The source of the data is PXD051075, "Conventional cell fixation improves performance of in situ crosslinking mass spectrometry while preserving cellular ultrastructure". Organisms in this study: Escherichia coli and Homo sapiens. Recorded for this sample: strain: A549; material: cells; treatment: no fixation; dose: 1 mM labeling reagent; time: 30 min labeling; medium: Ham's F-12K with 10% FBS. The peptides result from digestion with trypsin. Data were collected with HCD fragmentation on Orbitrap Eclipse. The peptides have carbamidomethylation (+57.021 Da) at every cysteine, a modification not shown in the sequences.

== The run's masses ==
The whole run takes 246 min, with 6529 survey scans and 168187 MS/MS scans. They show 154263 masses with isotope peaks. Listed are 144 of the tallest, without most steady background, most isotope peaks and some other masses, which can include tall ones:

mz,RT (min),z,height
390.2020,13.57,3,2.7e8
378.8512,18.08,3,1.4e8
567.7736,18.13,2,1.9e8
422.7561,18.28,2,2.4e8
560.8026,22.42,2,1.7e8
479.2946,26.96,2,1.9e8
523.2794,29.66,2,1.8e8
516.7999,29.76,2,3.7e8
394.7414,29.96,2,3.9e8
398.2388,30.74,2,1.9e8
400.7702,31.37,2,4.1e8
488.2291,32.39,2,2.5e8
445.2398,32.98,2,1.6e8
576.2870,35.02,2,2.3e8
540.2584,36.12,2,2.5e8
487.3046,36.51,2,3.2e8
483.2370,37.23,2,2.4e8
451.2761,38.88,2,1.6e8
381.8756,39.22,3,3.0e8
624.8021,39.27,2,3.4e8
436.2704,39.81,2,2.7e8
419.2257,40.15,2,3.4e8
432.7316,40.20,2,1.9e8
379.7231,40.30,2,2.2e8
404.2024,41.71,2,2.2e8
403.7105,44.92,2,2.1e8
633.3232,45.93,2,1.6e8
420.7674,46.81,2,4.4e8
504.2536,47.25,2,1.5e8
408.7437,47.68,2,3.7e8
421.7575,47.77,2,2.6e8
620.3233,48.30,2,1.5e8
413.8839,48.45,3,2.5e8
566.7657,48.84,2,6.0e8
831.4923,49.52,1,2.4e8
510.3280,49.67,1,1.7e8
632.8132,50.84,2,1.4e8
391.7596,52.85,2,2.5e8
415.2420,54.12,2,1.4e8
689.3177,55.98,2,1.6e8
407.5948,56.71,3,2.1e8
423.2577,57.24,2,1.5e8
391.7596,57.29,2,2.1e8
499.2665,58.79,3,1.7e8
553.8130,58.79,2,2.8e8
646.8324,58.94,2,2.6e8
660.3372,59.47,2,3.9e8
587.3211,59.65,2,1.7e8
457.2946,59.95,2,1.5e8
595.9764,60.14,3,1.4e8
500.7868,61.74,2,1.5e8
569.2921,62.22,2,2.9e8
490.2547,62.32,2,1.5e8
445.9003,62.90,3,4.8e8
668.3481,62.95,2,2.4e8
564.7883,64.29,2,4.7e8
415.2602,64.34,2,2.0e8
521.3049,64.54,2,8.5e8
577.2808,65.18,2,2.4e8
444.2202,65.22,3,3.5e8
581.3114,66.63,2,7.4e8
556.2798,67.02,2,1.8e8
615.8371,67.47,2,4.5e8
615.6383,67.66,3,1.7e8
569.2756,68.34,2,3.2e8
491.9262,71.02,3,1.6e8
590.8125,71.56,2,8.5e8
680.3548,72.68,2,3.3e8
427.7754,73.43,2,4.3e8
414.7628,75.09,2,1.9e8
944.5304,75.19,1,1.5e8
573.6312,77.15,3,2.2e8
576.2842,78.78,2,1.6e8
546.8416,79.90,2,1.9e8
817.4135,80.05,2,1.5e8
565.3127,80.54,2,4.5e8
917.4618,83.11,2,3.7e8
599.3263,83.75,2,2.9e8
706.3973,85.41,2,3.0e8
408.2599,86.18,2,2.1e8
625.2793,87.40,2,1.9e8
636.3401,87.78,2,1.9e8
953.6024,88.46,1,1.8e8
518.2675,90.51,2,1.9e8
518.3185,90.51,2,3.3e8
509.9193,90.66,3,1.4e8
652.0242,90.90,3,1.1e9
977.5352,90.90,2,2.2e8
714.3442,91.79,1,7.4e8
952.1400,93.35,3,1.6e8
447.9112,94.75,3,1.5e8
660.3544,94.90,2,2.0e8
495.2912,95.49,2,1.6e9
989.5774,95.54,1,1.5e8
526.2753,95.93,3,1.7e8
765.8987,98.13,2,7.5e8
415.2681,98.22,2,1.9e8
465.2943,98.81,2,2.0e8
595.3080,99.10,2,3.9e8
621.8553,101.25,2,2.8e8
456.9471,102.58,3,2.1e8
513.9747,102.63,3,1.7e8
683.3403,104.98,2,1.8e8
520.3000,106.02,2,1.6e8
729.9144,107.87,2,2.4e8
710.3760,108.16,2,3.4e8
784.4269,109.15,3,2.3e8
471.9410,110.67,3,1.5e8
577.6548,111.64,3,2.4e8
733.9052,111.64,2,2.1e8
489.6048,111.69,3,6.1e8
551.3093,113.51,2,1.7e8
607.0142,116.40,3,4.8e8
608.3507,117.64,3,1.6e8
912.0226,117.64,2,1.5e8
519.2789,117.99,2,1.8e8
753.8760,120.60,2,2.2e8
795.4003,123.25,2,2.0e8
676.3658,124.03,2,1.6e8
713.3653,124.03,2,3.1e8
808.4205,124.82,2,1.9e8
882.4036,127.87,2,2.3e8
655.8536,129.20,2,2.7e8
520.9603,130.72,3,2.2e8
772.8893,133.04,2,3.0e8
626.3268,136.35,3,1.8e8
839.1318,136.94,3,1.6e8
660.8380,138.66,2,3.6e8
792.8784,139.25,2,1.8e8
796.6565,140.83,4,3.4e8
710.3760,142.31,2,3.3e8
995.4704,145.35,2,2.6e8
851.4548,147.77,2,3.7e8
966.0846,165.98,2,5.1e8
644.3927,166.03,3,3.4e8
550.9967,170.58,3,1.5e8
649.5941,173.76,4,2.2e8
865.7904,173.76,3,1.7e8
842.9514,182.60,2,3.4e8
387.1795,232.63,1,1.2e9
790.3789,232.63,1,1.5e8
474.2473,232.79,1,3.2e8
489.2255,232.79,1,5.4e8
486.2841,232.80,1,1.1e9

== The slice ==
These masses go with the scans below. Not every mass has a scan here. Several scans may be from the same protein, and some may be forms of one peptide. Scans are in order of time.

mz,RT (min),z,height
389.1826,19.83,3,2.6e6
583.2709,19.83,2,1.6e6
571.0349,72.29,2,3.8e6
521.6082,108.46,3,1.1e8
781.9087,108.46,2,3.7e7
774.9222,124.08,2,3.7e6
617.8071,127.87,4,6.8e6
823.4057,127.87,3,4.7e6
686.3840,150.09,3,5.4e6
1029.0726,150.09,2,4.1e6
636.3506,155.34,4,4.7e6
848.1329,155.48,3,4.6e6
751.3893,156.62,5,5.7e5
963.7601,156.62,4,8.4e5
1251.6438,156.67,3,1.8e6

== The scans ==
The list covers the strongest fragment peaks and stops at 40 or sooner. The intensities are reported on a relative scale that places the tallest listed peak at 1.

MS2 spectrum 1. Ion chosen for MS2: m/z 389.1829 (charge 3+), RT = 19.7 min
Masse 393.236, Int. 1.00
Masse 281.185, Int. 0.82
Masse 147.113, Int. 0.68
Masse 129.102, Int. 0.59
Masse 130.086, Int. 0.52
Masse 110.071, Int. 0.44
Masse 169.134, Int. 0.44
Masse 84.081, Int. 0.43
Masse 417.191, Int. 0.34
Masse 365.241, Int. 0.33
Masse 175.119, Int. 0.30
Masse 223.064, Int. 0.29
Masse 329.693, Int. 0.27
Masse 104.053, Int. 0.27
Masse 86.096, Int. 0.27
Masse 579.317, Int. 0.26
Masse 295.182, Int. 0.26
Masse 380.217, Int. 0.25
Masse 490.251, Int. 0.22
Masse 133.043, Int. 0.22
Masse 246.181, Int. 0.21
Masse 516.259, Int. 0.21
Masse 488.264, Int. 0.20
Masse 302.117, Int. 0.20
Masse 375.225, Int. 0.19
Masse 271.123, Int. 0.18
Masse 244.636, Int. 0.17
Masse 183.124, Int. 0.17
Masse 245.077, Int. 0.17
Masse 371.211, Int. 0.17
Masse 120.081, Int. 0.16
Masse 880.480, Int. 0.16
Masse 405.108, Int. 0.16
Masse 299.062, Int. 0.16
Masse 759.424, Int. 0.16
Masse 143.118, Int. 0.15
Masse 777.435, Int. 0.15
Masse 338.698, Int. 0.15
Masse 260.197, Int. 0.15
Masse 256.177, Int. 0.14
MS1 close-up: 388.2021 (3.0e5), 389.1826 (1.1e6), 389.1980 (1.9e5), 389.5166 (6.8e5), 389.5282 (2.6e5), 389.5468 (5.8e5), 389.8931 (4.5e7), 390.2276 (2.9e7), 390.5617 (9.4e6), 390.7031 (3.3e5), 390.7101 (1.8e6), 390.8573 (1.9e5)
Matches:
* MREVCDEVK - 99%
Source protein: Serine hydroxymethyltransferase, mitochondrial (SHMT2, P34897)
Peak labels:
- y1, 147.113
- y2, 246.181
- y3, 375.225
- y4, 490.251
- b3, 417.191
- b4, 516.259
- y1-18, 129.102
- y1-17, 130.086
- b2-17, 271.123
- a4, 488.264
- int(CDE), 405.108
- imm. K-17, 84.081
- imm. M, 104.053
- imm. C(cam), 133.043

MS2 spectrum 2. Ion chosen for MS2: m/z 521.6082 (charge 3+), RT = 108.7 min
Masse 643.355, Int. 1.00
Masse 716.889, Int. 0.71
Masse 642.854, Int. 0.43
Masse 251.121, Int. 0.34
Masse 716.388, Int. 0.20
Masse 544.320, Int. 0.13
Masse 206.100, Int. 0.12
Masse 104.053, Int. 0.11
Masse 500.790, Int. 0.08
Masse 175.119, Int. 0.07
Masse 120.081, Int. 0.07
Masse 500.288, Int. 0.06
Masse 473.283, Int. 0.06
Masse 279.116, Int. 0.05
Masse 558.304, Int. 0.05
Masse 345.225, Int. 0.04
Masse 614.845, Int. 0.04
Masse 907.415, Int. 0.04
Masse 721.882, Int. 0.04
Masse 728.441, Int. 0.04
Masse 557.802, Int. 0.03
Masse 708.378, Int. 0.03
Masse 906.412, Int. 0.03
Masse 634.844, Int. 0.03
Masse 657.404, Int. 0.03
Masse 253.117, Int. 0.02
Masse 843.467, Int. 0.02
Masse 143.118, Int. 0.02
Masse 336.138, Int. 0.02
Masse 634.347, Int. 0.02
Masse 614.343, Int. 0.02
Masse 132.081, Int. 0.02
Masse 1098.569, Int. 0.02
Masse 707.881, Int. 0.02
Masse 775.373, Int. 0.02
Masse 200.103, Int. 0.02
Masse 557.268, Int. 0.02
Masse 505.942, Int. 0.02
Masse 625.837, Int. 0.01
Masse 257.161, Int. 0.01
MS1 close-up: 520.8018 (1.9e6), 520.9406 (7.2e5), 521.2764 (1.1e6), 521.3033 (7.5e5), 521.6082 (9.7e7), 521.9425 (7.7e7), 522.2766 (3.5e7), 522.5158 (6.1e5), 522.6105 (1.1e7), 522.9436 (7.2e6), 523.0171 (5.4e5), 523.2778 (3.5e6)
Matches:
* MFGIDRDAIAQAVR - 99%
Source protein: Transketolase (TKT, P29401)
Peak labels:
- y1, 175.119
- y3, 345.225
- y4, 473.283
- y5, 544.320
- y6, 657.404
- y7, 728.441
- y8, 843.467
- y9^2, 500.288
- y10^2, 557.802
- y11^2, 614.343
- y12^2, 642.854
- y13^2, 716.388
- b2, 279.116
- b3, 336.138
- b8, 906.412
- y2-17, 257.161
- y12-17^2, 634.347
- y13-17^2, 707.881
- a2, 251.121
- int(AQ), 200.103
- imm. M, 104.053
- imm. F, 120.081
- y12-17^2 isotope, 634.844

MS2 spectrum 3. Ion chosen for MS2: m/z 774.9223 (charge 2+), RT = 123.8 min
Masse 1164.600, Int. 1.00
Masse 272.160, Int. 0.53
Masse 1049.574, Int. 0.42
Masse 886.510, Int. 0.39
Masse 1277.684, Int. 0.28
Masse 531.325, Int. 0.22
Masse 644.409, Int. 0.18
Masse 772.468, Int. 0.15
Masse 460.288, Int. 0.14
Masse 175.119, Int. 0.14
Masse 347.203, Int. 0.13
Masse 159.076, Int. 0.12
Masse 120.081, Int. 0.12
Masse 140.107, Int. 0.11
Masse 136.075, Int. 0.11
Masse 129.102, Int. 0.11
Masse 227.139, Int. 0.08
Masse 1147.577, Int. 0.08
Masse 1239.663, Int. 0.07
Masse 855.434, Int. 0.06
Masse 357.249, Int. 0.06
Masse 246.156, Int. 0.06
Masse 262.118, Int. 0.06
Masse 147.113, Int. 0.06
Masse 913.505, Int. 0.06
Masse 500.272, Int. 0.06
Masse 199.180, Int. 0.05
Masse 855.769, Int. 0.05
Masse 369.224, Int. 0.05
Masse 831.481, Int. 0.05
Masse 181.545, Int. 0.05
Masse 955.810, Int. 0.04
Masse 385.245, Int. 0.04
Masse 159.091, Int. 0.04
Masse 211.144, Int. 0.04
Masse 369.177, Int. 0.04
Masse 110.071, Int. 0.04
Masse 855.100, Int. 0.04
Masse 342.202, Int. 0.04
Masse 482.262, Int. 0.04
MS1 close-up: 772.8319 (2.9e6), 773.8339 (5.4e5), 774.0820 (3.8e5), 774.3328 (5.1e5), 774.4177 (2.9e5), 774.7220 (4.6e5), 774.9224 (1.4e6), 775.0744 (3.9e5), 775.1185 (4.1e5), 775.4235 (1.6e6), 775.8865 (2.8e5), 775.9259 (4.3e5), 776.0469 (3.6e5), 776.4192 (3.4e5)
Matches:
* TGLIDYNQLALTAR - 99%
Source protein: Serine hydroxymethyltransferase, mitochondrial (SHMT2, P34897)
Peak labels:
- y1, 175.119
- y2, 246.156
- y3, 347.203
- y4, 460.288
- y5, 531.325
- y6, 644.409
- y7, 772.468
- y8, 886.510
- y9, 1049.574
- y10, 1164.600
- y11, 1277.684
- b2, 159.076
- b3, 272.160
- b4, 385.245
- b5, 500.272
- y10-17, 1147.577
- b5-18, 482.262
- a4, 357.249
- int(LID), 342.202
- imm. Y, 136.075

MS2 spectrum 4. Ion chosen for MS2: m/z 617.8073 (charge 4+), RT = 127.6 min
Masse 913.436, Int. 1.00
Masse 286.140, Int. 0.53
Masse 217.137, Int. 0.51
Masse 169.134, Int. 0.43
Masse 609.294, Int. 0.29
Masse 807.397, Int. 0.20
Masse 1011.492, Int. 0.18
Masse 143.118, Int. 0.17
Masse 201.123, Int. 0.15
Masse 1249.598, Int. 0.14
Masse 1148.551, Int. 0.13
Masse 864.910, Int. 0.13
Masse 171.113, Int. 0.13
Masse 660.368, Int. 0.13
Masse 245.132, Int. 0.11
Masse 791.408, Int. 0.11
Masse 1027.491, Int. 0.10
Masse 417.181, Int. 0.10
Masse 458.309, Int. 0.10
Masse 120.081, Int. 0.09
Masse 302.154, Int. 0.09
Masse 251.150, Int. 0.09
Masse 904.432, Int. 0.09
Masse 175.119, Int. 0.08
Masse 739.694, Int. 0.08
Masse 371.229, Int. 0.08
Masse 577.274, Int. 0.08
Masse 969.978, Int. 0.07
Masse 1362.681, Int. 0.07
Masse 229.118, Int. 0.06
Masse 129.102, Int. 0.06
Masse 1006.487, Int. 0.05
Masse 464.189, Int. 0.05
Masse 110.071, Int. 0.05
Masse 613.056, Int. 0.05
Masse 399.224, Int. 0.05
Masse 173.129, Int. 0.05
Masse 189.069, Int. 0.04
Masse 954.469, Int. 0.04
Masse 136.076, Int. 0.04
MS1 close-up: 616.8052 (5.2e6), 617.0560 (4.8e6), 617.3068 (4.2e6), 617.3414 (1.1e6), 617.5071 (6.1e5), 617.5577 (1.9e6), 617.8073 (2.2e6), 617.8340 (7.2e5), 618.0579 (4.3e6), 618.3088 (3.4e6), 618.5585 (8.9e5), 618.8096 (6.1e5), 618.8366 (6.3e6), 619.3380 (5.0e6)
Matches:
* IMGLDLPDGGHLTHGYMSDVK(+56.03)R - 85%
Source protein: Serine hydroxymethyltransferase, mitochondrial (SHMT2, P34897)
Peak labels:
- y1, 175.119
- y3, 458.309
- y5, 660.368
- y6, 791.408
- y7, 954.469
- y8, 1011.492
- y9, 1148.551
- y10, 1249.598
- y11, 1362.681
- y14^2, 807.397
- y15^2, 864.910
- y16^2, 913.436
- y16^3, 609.294
- y17^2, 969.978
- y18^2, 1027.491
- b2, 245.132
- b3, 302.154
- y16-18^2, 904.432
- a2, 217.137
- int(GL-28), 143.118
- int(GL), 171.113
- int(MG), 189.069
- int(LD-28), 201.123
- int(LD), 229.118
- int(HL), 251.150
- int(GLD), 286.140
- int(DVK(+56.03)), 399.224
- int(MGLD), 417.181
- int(PDGGH), 464.189
- int(PDGGHL), 577.274
- imm. H, 110.071
- imm. Y, 136.076

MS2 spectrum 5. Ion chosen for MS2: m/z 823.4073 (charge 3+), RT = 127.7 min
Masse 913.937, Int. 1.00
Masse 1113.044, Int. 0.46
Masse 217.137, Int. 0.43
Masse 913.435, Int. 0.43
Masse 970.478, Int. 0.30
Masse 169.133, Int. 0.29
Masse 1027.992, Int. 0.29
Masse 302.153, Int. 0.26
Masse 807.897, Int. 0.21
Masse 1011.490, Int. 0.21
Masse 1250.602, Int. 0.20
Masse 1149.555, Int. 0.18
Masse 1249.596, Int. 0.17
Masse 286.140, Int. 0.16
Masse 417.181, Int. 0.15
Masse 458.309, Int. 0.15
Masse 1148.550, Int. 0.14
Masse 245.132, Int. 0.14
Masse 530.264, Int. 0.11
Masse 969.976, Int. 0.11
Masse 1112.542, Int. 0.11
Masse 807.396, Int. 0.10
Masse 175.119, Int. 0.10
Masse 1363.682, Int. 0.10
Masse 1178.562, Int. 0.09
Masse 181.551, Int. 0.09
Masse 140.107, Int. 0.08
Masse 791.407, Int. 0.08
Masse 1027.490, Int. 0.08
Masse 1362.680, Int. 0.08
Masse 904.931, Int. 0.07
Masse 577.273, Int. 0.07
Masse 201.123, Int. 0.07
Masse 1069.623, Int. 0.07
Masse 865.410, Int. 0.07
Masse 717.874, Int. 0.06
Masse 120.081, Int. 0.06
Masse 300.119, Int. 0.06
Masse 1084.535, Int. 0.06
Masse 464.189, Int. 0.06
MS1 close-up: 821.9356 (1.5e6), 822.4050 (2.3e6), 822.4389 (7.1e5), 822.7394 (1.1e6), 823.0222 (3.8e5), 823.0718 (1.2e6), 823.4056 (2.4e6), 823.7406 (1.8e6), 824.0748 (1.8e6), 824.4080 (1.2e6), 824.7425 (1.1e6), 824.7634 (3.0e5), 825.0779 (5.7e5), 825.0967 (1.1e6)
Same neutral mass as scan 4, in a different charge state and at about the same time. Shared peaks include scan 4's y8, y9, y10, y11, y14^2, y16^2, y17^2 and y18^2.
Matches:
* IMGLDLPDGGHLTHGYMSDVK(+56.03)R - 90%
Source protein: Serine hydroxymethyltransferase, mitochondrial (SHMT2, P34897)
Peak labels:
- y1, 175.119
- y3, 458.309
- y6, 791.407
- y8, 1011.490
- y9, 1148.550
- y10, 1249.596
- y11, 1362.680
- y14^2, 807.396
- y16^2, 913.435
- y17^2, 969.976
- y18^2, 1027.490
- y20^2, 1112.542
- b2, 245.132
- b3, 302.153
- b5, 530.264
- b17^2, 904.931
- a2, 217.137
- int(GLD), 286.140
- int(MGLD), 417.181
- int(PDGGH), 464.189
- int(PDGGHL), 577.273
- y9 isotope, 1149.555
- y10 isotope, 1250.602
- y11 isotope, 1363.682

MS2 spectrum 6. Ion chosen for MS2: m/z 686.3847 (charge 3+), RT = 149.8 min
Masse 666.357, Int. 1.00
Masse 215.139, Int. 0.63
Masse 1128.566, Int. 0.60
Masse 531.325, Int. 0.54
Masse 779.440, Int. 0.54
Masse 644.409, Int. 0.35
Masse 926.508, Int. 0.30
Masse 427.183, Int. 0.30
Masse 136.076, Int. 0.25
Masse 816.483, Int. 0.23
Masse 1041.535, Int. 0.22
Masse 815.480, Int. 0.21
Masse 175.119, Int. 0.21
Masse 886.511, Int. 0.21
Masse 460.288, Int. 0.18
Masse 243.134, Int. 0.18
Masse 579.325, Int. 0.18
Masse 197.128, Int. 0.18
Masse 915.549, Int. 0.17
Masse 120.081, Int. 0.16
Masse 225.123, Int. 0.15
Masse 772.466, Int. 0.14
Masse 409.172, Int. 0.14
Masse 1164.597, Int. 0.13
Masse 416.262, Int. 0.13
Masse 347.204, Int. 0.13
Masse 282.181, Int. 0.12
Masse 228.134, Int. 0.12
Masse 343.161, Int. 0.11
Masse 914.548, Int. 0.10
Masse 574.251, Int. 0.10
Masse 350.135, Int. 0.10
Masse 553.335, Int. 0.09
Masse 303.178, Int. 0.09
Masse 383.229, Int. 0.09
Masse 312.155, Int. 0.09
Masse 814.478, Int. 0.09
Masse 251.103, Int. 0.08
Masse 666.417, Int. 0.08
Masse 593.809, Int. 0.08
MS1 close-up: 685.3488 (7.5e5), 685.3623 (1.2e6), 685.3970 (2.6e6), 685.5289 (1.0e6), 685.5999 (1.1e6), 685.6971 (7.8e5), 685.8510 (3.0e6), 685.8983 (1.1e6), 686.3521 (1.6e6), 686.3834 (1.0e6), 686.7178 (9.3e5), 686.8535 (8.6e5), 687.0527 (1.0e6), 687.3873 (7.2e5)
Compared with scan 3, this peptide measures about 508.30 Da heavier. The peaks in common include that scan's y1, y3, y4, y5, y6, y7, y8 and y10.
Matches:
* LNPK(+56.03)TGLIDYNQLALTAR - 90%
Source protein: Serine hydroxymethyltransferase, mitochondrial (SHMT2, P34897)
Peak labels:
- y1, 175.119
- y3, 347.204
- y4, 460.288
- y5, 531.325
- y6, 644.409
- y7, 772.466
- y8, 886.511
- y10, 1164.597
- b2, 228.134
- int(PK(+56.03)T), 383.229
- int(PK(+56.03)TGL), 553.335
- int(PK(+56.03)TGLI), 666.417
- imm. Y, 136.076

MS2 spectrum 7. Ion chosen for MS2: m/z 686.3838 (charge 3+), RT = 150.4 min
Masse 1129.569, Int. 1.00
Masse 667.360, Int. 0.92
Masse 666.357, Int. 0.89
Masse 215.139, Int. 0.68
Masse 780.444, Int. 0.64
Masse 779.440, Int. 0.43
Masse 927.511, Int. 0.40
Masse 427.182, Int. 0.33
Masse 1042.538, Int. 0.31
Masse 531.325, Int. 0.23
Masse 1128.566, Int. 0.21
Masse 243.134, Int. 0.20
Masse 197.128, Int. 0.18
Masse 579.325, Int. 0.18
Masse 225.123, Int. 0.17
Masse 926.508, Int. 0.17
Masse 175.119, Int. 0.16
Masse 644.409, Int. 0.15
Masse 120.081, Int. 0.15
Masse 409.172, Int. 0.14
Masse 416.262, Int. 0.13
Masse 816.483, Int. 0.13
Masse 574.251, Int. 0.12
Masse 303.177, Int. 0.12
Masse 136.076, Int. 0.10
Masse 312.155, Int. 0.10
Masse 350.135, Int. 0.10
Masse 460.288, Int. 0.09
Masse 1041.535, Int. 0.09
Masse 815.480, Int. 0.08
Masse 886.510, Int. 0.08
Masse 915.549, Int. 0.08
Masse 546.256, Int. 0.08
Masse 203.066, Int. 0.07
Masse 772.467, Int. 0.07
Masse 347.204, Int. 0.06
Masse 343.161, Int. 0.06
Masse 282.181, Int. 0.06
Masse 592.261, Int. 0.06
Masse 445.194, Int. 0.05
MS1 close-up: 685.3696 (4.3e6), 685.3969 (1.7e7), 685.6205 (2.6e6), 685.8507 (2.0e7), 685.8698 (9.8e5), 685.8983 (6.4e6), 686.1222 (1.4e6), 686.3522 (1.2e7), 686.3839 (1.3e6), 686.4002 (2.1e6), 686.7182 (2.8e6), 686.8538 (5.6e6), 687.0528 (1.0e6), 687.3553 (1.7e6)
Matches:
* LNPK(+56.03)TGLIDYNQLALTAR - 35%
Source protein: Serine hydroxymethyltransferase, mitochondrial (SHMT2, P34897), if the peptide is right
Peak labels:
- y1, 175.119
- y3, 347.204
- y4, 460.288
- y5, 531.325
- y6, 644.409
- y7, 772.467
- y8, 886.510
- imm. Y, 136.076

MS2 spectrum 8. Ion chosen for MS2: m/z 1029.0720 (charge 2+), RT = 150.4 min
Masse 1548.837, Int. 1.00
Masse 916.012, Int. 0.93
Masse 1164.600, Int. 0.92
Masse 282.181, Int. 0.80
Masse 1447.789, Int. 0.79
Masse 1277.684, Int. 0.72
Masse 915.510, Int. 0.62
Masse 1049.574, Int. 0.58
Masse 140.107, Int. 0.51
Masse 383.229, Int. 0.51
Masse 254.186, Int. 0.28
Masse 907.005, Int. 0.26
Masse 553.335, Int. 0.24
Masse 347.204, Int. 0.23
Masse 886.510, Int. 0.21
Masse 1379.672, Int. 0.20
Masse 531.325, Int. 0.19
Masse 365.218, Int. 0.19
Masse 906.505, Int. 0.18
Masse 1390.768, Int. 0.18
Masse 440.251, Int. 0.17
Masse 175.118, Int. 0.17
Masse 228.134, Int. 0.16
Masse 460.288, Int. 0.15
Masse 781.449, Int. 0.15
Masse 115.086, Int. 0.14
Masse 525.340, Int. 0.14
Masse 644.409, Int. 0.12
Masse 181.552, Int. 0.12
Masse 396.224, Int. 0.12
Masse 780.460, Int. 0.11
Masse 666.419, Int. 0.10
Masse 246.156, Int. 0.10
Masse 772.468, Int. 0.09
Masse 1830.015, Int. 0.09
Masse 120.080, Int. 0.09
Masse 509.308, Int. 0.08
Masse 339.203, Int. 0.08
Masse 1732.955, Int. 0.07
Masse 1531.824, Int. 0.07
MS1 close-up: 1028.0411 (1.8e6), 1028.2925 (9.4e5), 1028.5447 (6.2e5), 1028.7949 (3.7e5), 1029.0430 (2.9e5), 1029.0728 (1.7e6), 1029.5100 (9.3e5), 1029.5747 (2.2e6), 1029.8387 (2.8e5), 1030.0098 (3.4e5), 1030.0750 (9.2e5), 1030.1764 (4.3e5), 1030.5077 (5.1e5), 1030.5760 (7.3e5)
The same neutral mass as scan 6, in a different charge state. The peaks in common include scan 6's y1, y3, y4, y5, y6, y7, y8 and y10.
Matches:
* LNPK(+56.03)TGLIDYNQLALTAR - 90%
Source protein: Serine hydroxymethyltransferase, mitochondrial (SHMT2, P34897)
Peak labels:
- y1, 175.118
- y2, 246.156
- y3, 347.204
- y4, 460.288
- y5, 531.325
- y6, 644.409
- y7, 772.468
- y8, 886.510
- y9, 1049.574
- y10, 1164.600
- y11, 1277.684
- y12, 1390.768
- y13, 1447.789
- y14, 1548.837
- y15, 1732.955
- y16, 1830.015
- y16^2, 915.510
- b2, 228.134
- b4, 509.308
- b7, 780.460
- b16^2, 906.505
- y14-17, 1531.824
- int(PK(+56.03)-28), 254.186
- int(PK(+56.03)), 282.181
- int(PK(+56.03)T-18), 365.218
- int(PK(+56.03)T), 383.229
- int(NPK(+56.03)), 396.224
- int(PK(+56.03)TG), 440.251
- int(PK(+56.03)TGL), 553.335
- int(PK(+56.03)TGLI), 666.419
- b16^2 isotope, 907.005
- y16^2 isotope, 916.012

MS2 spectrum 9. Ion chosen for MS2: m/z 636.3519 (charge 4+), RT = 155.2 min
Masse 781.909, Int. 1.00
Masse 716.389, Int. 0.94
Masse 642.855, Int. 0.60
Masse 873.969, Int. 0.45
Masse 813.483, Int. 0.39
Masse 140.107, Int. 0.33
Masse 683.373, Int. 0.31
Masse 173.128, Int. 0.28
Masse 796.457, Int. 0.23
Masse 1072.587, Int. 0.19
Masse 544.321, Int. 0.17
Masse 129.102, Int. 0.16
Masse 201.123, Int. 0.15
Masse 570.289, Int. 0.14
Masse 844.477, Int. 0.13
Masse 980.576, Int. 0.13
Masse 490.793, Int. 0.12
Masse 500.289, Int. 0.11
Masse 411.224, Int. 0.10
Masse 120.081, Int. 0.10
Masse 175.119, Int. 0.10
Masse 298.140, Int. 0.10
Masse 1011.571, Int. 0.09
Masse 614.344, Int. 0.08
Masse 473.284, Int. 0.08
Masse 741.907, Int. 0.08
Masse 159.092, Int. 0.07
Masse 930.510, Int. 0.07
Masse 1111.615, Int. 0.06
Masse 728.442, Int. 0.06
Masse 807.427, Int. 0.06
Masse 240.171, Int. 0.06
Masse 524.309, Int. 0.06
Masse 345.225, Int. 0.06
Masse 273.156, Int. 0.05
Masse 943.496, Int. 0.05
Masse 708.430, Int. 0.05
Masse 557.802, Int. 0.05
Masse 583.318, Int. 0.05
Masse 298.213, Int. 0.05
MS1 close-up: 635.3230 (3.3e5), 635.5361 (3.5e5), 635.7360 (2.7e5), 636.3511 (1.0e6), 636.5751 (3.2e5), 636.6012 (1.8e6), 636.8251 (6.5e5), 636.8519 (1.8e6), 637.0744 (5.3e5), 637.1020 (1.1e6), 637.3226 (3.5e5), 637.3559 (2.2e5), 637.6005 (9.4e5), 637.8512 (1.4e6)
Compared with scan 2, this peptide measures about 979.58 Da heavier. Shared peaks include that scan's y4, y5, y7, y9^2, y10^2, y11^2, y12^2 and y13^2.
Matches:
* SGKPAELLK(+56.03)MFGIDRDAIAQAVR - 90%
Source protein: Transketolase (TKT, P29401)
Peak labels:
- y1, 175.119
- y3, 345.225
- y4, 473.284
- y5, 544.321
- y7, 728.442
- y9^2, 500.289
- y10^2, 557.802
- y11^2, 614.344
- y12^2, 642.855
- y13^2, 716.389
- y14^2, 781.909
- y15^2, 873.969
- y16^2, 930.510
- b3, 273.156
- b6, 570.289
- b7, 683.373
- b8, 796.457
- b9, 980.576
- b9^2, 490.793
- b10, 1111.615
- b17^2, 943.496
- int(PAE), 298.140
- int(LK(+56.03)), 298.213
- int(PAEL), 411.224
- int(PAELL), 524.309
- int(PAELLK(+56.03)), 708.430
- imm. F, 120.081

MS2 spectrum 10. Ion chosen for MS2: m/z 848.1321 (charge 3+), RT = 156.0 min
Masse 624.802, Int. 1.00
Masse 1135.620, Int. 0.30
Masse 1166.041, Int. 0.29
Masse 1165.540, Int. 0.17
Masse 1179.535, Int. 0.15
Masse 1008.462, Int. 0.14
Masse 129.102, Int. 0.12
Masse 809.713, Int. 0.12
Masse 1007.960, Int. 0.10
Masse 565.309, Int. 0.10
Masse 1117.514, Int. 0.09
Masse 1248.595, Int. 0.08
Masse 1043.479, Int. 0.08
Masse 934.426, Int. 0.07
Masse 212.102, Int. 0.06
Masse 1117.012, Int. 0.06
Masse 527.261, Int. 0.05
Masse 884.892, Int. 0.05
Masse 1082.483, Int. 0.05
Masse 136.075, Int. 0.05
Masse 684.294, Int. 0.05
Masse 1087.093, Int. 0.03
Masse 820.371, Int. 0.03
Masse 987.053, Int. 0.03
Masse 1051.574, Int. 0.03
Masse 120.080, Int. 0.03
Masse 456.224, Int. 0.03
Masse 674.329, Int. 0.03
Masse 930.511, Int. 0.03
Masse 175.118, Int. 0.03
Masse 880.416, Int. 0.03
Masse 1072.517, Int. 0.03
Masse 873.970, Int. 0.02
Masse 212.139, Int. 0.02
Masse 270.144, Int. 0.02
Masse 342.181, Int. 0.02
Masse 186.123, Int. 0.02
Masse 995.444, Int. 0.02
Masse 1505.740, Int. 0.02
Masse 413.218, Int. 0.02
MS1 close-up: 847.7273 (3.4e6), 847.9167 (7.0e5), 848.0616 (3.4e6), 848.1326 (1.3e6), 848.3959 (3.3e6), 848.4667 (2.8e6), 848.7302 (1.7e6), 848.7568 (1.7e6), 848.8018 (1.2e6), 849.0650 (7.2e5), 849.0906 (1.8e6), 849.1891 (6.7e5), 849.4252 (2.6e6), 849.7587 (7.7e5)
Matches:
* SGKPAELLK(+56.03)MFGIDRDAIAQAVR - 30%
Source protein: Transketolase (TKT, P29401), if the peptide is right
Peak labels:
- y1, 175.118
- y15^2, 873.970
- y16^2, 930.511
- y17^2, 987.053
- y18^2, 1051.574
- y19^2, 1087.093
- y20^2, 1135.620
- imm. F, 120.080

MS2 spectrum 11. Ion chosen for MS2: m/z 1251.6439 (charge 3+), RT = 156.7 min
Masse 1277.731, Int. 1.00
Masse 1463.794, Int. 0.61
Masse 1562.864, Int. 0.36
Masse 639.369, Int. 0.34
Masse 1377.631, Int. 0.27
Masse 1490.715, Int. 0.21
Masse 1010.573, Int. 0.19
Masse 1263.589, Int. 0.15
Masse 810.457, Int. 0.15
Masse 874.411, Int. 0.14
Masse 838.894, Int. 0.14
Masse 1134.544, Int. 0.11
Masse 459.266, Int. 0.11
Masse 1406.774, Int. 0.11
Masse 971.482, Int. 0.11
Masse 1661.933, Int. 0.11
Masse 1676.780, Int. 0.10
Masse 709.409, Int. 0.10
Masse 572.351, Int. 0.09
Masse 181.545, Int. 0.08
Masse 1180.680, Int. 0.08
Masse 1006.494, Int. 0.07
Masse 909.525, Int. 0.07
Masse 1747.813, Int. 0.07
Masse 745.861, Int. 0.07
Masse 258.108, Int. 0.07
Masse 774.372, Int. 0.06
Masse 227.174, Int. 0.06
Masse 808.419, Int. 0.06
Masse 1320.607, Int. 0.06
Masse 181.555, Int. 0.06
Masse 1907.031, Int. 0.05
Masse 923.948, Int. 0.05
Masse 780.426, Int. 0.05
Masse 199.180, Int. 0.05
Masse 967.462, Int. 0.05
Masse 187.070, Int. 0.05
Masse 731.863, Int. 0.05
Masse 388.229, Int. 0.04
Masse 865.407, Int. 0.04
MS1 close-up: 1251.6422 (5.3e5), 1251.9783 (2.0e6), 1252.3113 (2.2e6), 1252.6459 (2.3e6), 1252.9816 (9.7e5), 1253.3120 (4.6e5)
Matches:
* ILTVEDHYYEGGIGEAVSSAVVGEPGITVTHLAVNR - 99%
Source protein: Transketolase (TKT, P29401)
Peak labels:
- y3, 388.229
- y4, 459.266
- y5, 572.351
- y6, 709.409
- y7, 810.457
- y8, 909.525
- y9, 1010.573
- y11, 1180.680
- y12, 1277.731
- y12^2, 639.369
- y13, 1406.774
- y14, 1463.794
- y15, 1562.864
- y16, 1661.933
- y19, 1907.031
- b2, 227.174
- b7, 808.419
- b8, 971.482
- b9, 1134.544
- b10, 1263.589
- b11, 1320.607
- b12, 1377.631
- b13, 1490.715
- b13^2, 745.861
- b14^2, 774.372
- b15, 1676.780
- b15^2, 838.894
- b16, 1747.813
- b16^2, 874.411
- b17^2, 923.948
- b18^2, 967.462
- b16-18^2, 865.407
- a2, 199.180
- a7, 780.426
- int(EG), 187.070
- int(GEA), 258.108

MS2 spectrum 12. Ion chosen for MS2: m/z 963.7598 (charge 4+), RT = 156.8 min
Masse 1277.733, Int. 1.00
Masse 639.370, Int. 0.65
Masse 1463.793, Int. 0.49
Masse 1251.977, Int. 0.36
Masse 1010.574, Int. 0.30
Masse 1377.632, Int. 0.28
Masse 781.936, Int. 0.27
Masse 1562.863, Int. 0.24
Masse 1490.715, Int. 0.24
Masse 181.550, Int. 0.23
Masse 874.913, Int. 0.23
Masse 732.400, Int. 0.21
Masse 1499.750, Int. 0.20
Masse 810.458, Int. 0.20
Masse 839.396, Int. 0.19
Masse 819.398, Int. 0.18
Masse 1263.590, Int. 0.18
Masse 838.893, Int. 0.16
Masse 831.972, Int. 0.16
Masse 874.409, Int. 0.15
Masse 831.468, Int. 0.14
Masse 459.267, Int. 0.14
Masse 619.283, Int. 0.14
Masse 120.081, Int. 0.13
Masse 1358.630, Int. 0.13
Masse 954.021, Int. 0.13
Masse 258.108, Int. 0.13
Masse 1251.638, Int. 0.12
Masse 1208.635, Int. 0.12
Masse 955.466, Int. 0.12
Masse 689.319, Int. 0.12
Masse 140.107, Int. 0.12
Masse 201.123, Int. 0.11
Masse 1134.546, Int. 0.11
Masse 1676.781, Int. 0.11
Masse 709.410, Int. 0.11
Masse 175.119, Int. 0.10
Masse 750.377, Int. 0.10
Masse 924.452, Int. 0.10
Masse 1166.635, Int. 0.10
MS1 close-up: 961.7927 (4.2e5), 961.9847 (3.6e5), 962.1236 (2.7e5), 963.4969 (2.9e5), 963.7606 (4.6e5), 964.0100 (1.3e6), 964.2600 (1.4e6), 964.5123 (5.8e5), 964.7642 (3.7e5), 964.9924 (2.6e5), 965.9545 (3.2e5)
Against scan 11, this peptide measures about 99.10 Da heavier. Shared peaks include scan 11's b9, b10, b12, b13, b15, b15^2 and b16^2. Moved by the same mass: that scan's y14 to 1562.863 (y15 here).
Matches:
* ILTVEDHYYEGGIGEAVSSAVVGEPGITVTHLAVNRV - 60%
Source protein: Transketolase (TKT, P29401), if the peptide is right
Peak labels:
- y15, 1562.863
- y15^2, 781.936
- y16^2, 831.468
- b9, 1134.546
- b10, 1263.590
- b12, 1377.632
- b12^2, 689.319
- b13, 1490.715
- b15, 1676.781
- b15^2, 838.893
- b16^2, 874.409
- int(GEA), 258.108
- y16^2 isotope, 831.972
- b15^2 isotope, 839.396
- b16^2 isotope, 874.913

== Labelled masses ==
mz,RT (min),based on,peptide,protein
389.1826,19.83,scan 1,MREVCDEVK,SHMT2
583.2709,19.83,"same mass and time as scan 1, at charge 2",MREVCDEVK,SHMT2
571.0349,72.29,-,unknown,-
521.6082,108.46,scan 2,MFGIDRDAIAQAVR,TKT
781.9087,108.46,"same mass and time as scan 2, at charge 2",MFGIDRDAIAQAVR,TKT
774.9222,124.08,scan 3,TGLIDYNQLALTAR,SHMT2
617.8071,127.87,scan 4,IMGLDLPDGGHLTHGYMSDVK(+56.03)R,SHMT2
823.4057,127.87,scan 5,IMGLDLPDGGHLTHGYMSDVK(+56.03)R,SHMT2
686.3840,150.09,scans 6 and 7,LNPK(+56.03)TGLIDYNQLALTAR,SHMT2
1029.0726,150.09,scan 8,LNPK(+56.03)TGLIDYNQLALTAR,SHMT2
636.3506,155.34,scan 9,SGKPAELLK(+56.03)MFGIDRDAIAQAVR,TKT
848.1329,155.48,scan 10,SGKPAELLK(+56.03)MFGIDRDAIAQAVR (only a guess),"TKT, if the peptide is right"
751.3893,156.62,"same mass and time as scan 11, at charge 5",ILTVEDHYYEGGIGEAVSSAVVGEPGITVTHLAVNR,TKT
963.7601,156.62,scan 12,ILTVEDHYYEGGIGEAVSSAVVGEPGITVTHLAVNRV (uncertain),"TKT, if the peptide is right"
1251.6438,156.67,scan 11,ILTVEDHYYEGGIGEAVSSAVVGEPGITVTHLAVNR,TKT

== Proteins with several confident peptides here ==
- Scans 1, 3, 4, 5, 6 and 8: 4 peptides of Serine hydroxymethyltransferase, mitochondrial (SHMT2, P34897). These scans cover residues 161-182, 197-214 and 237-245 of its 504 residues. Scan 7 may belong here too.
- Scans 2, 9 and 11: 3 peptides of Transketolase (TKT, P29401). These scans cover residues 556-591 and 595-617 of its 623 residues. Scans 10 and 12 may belong here too.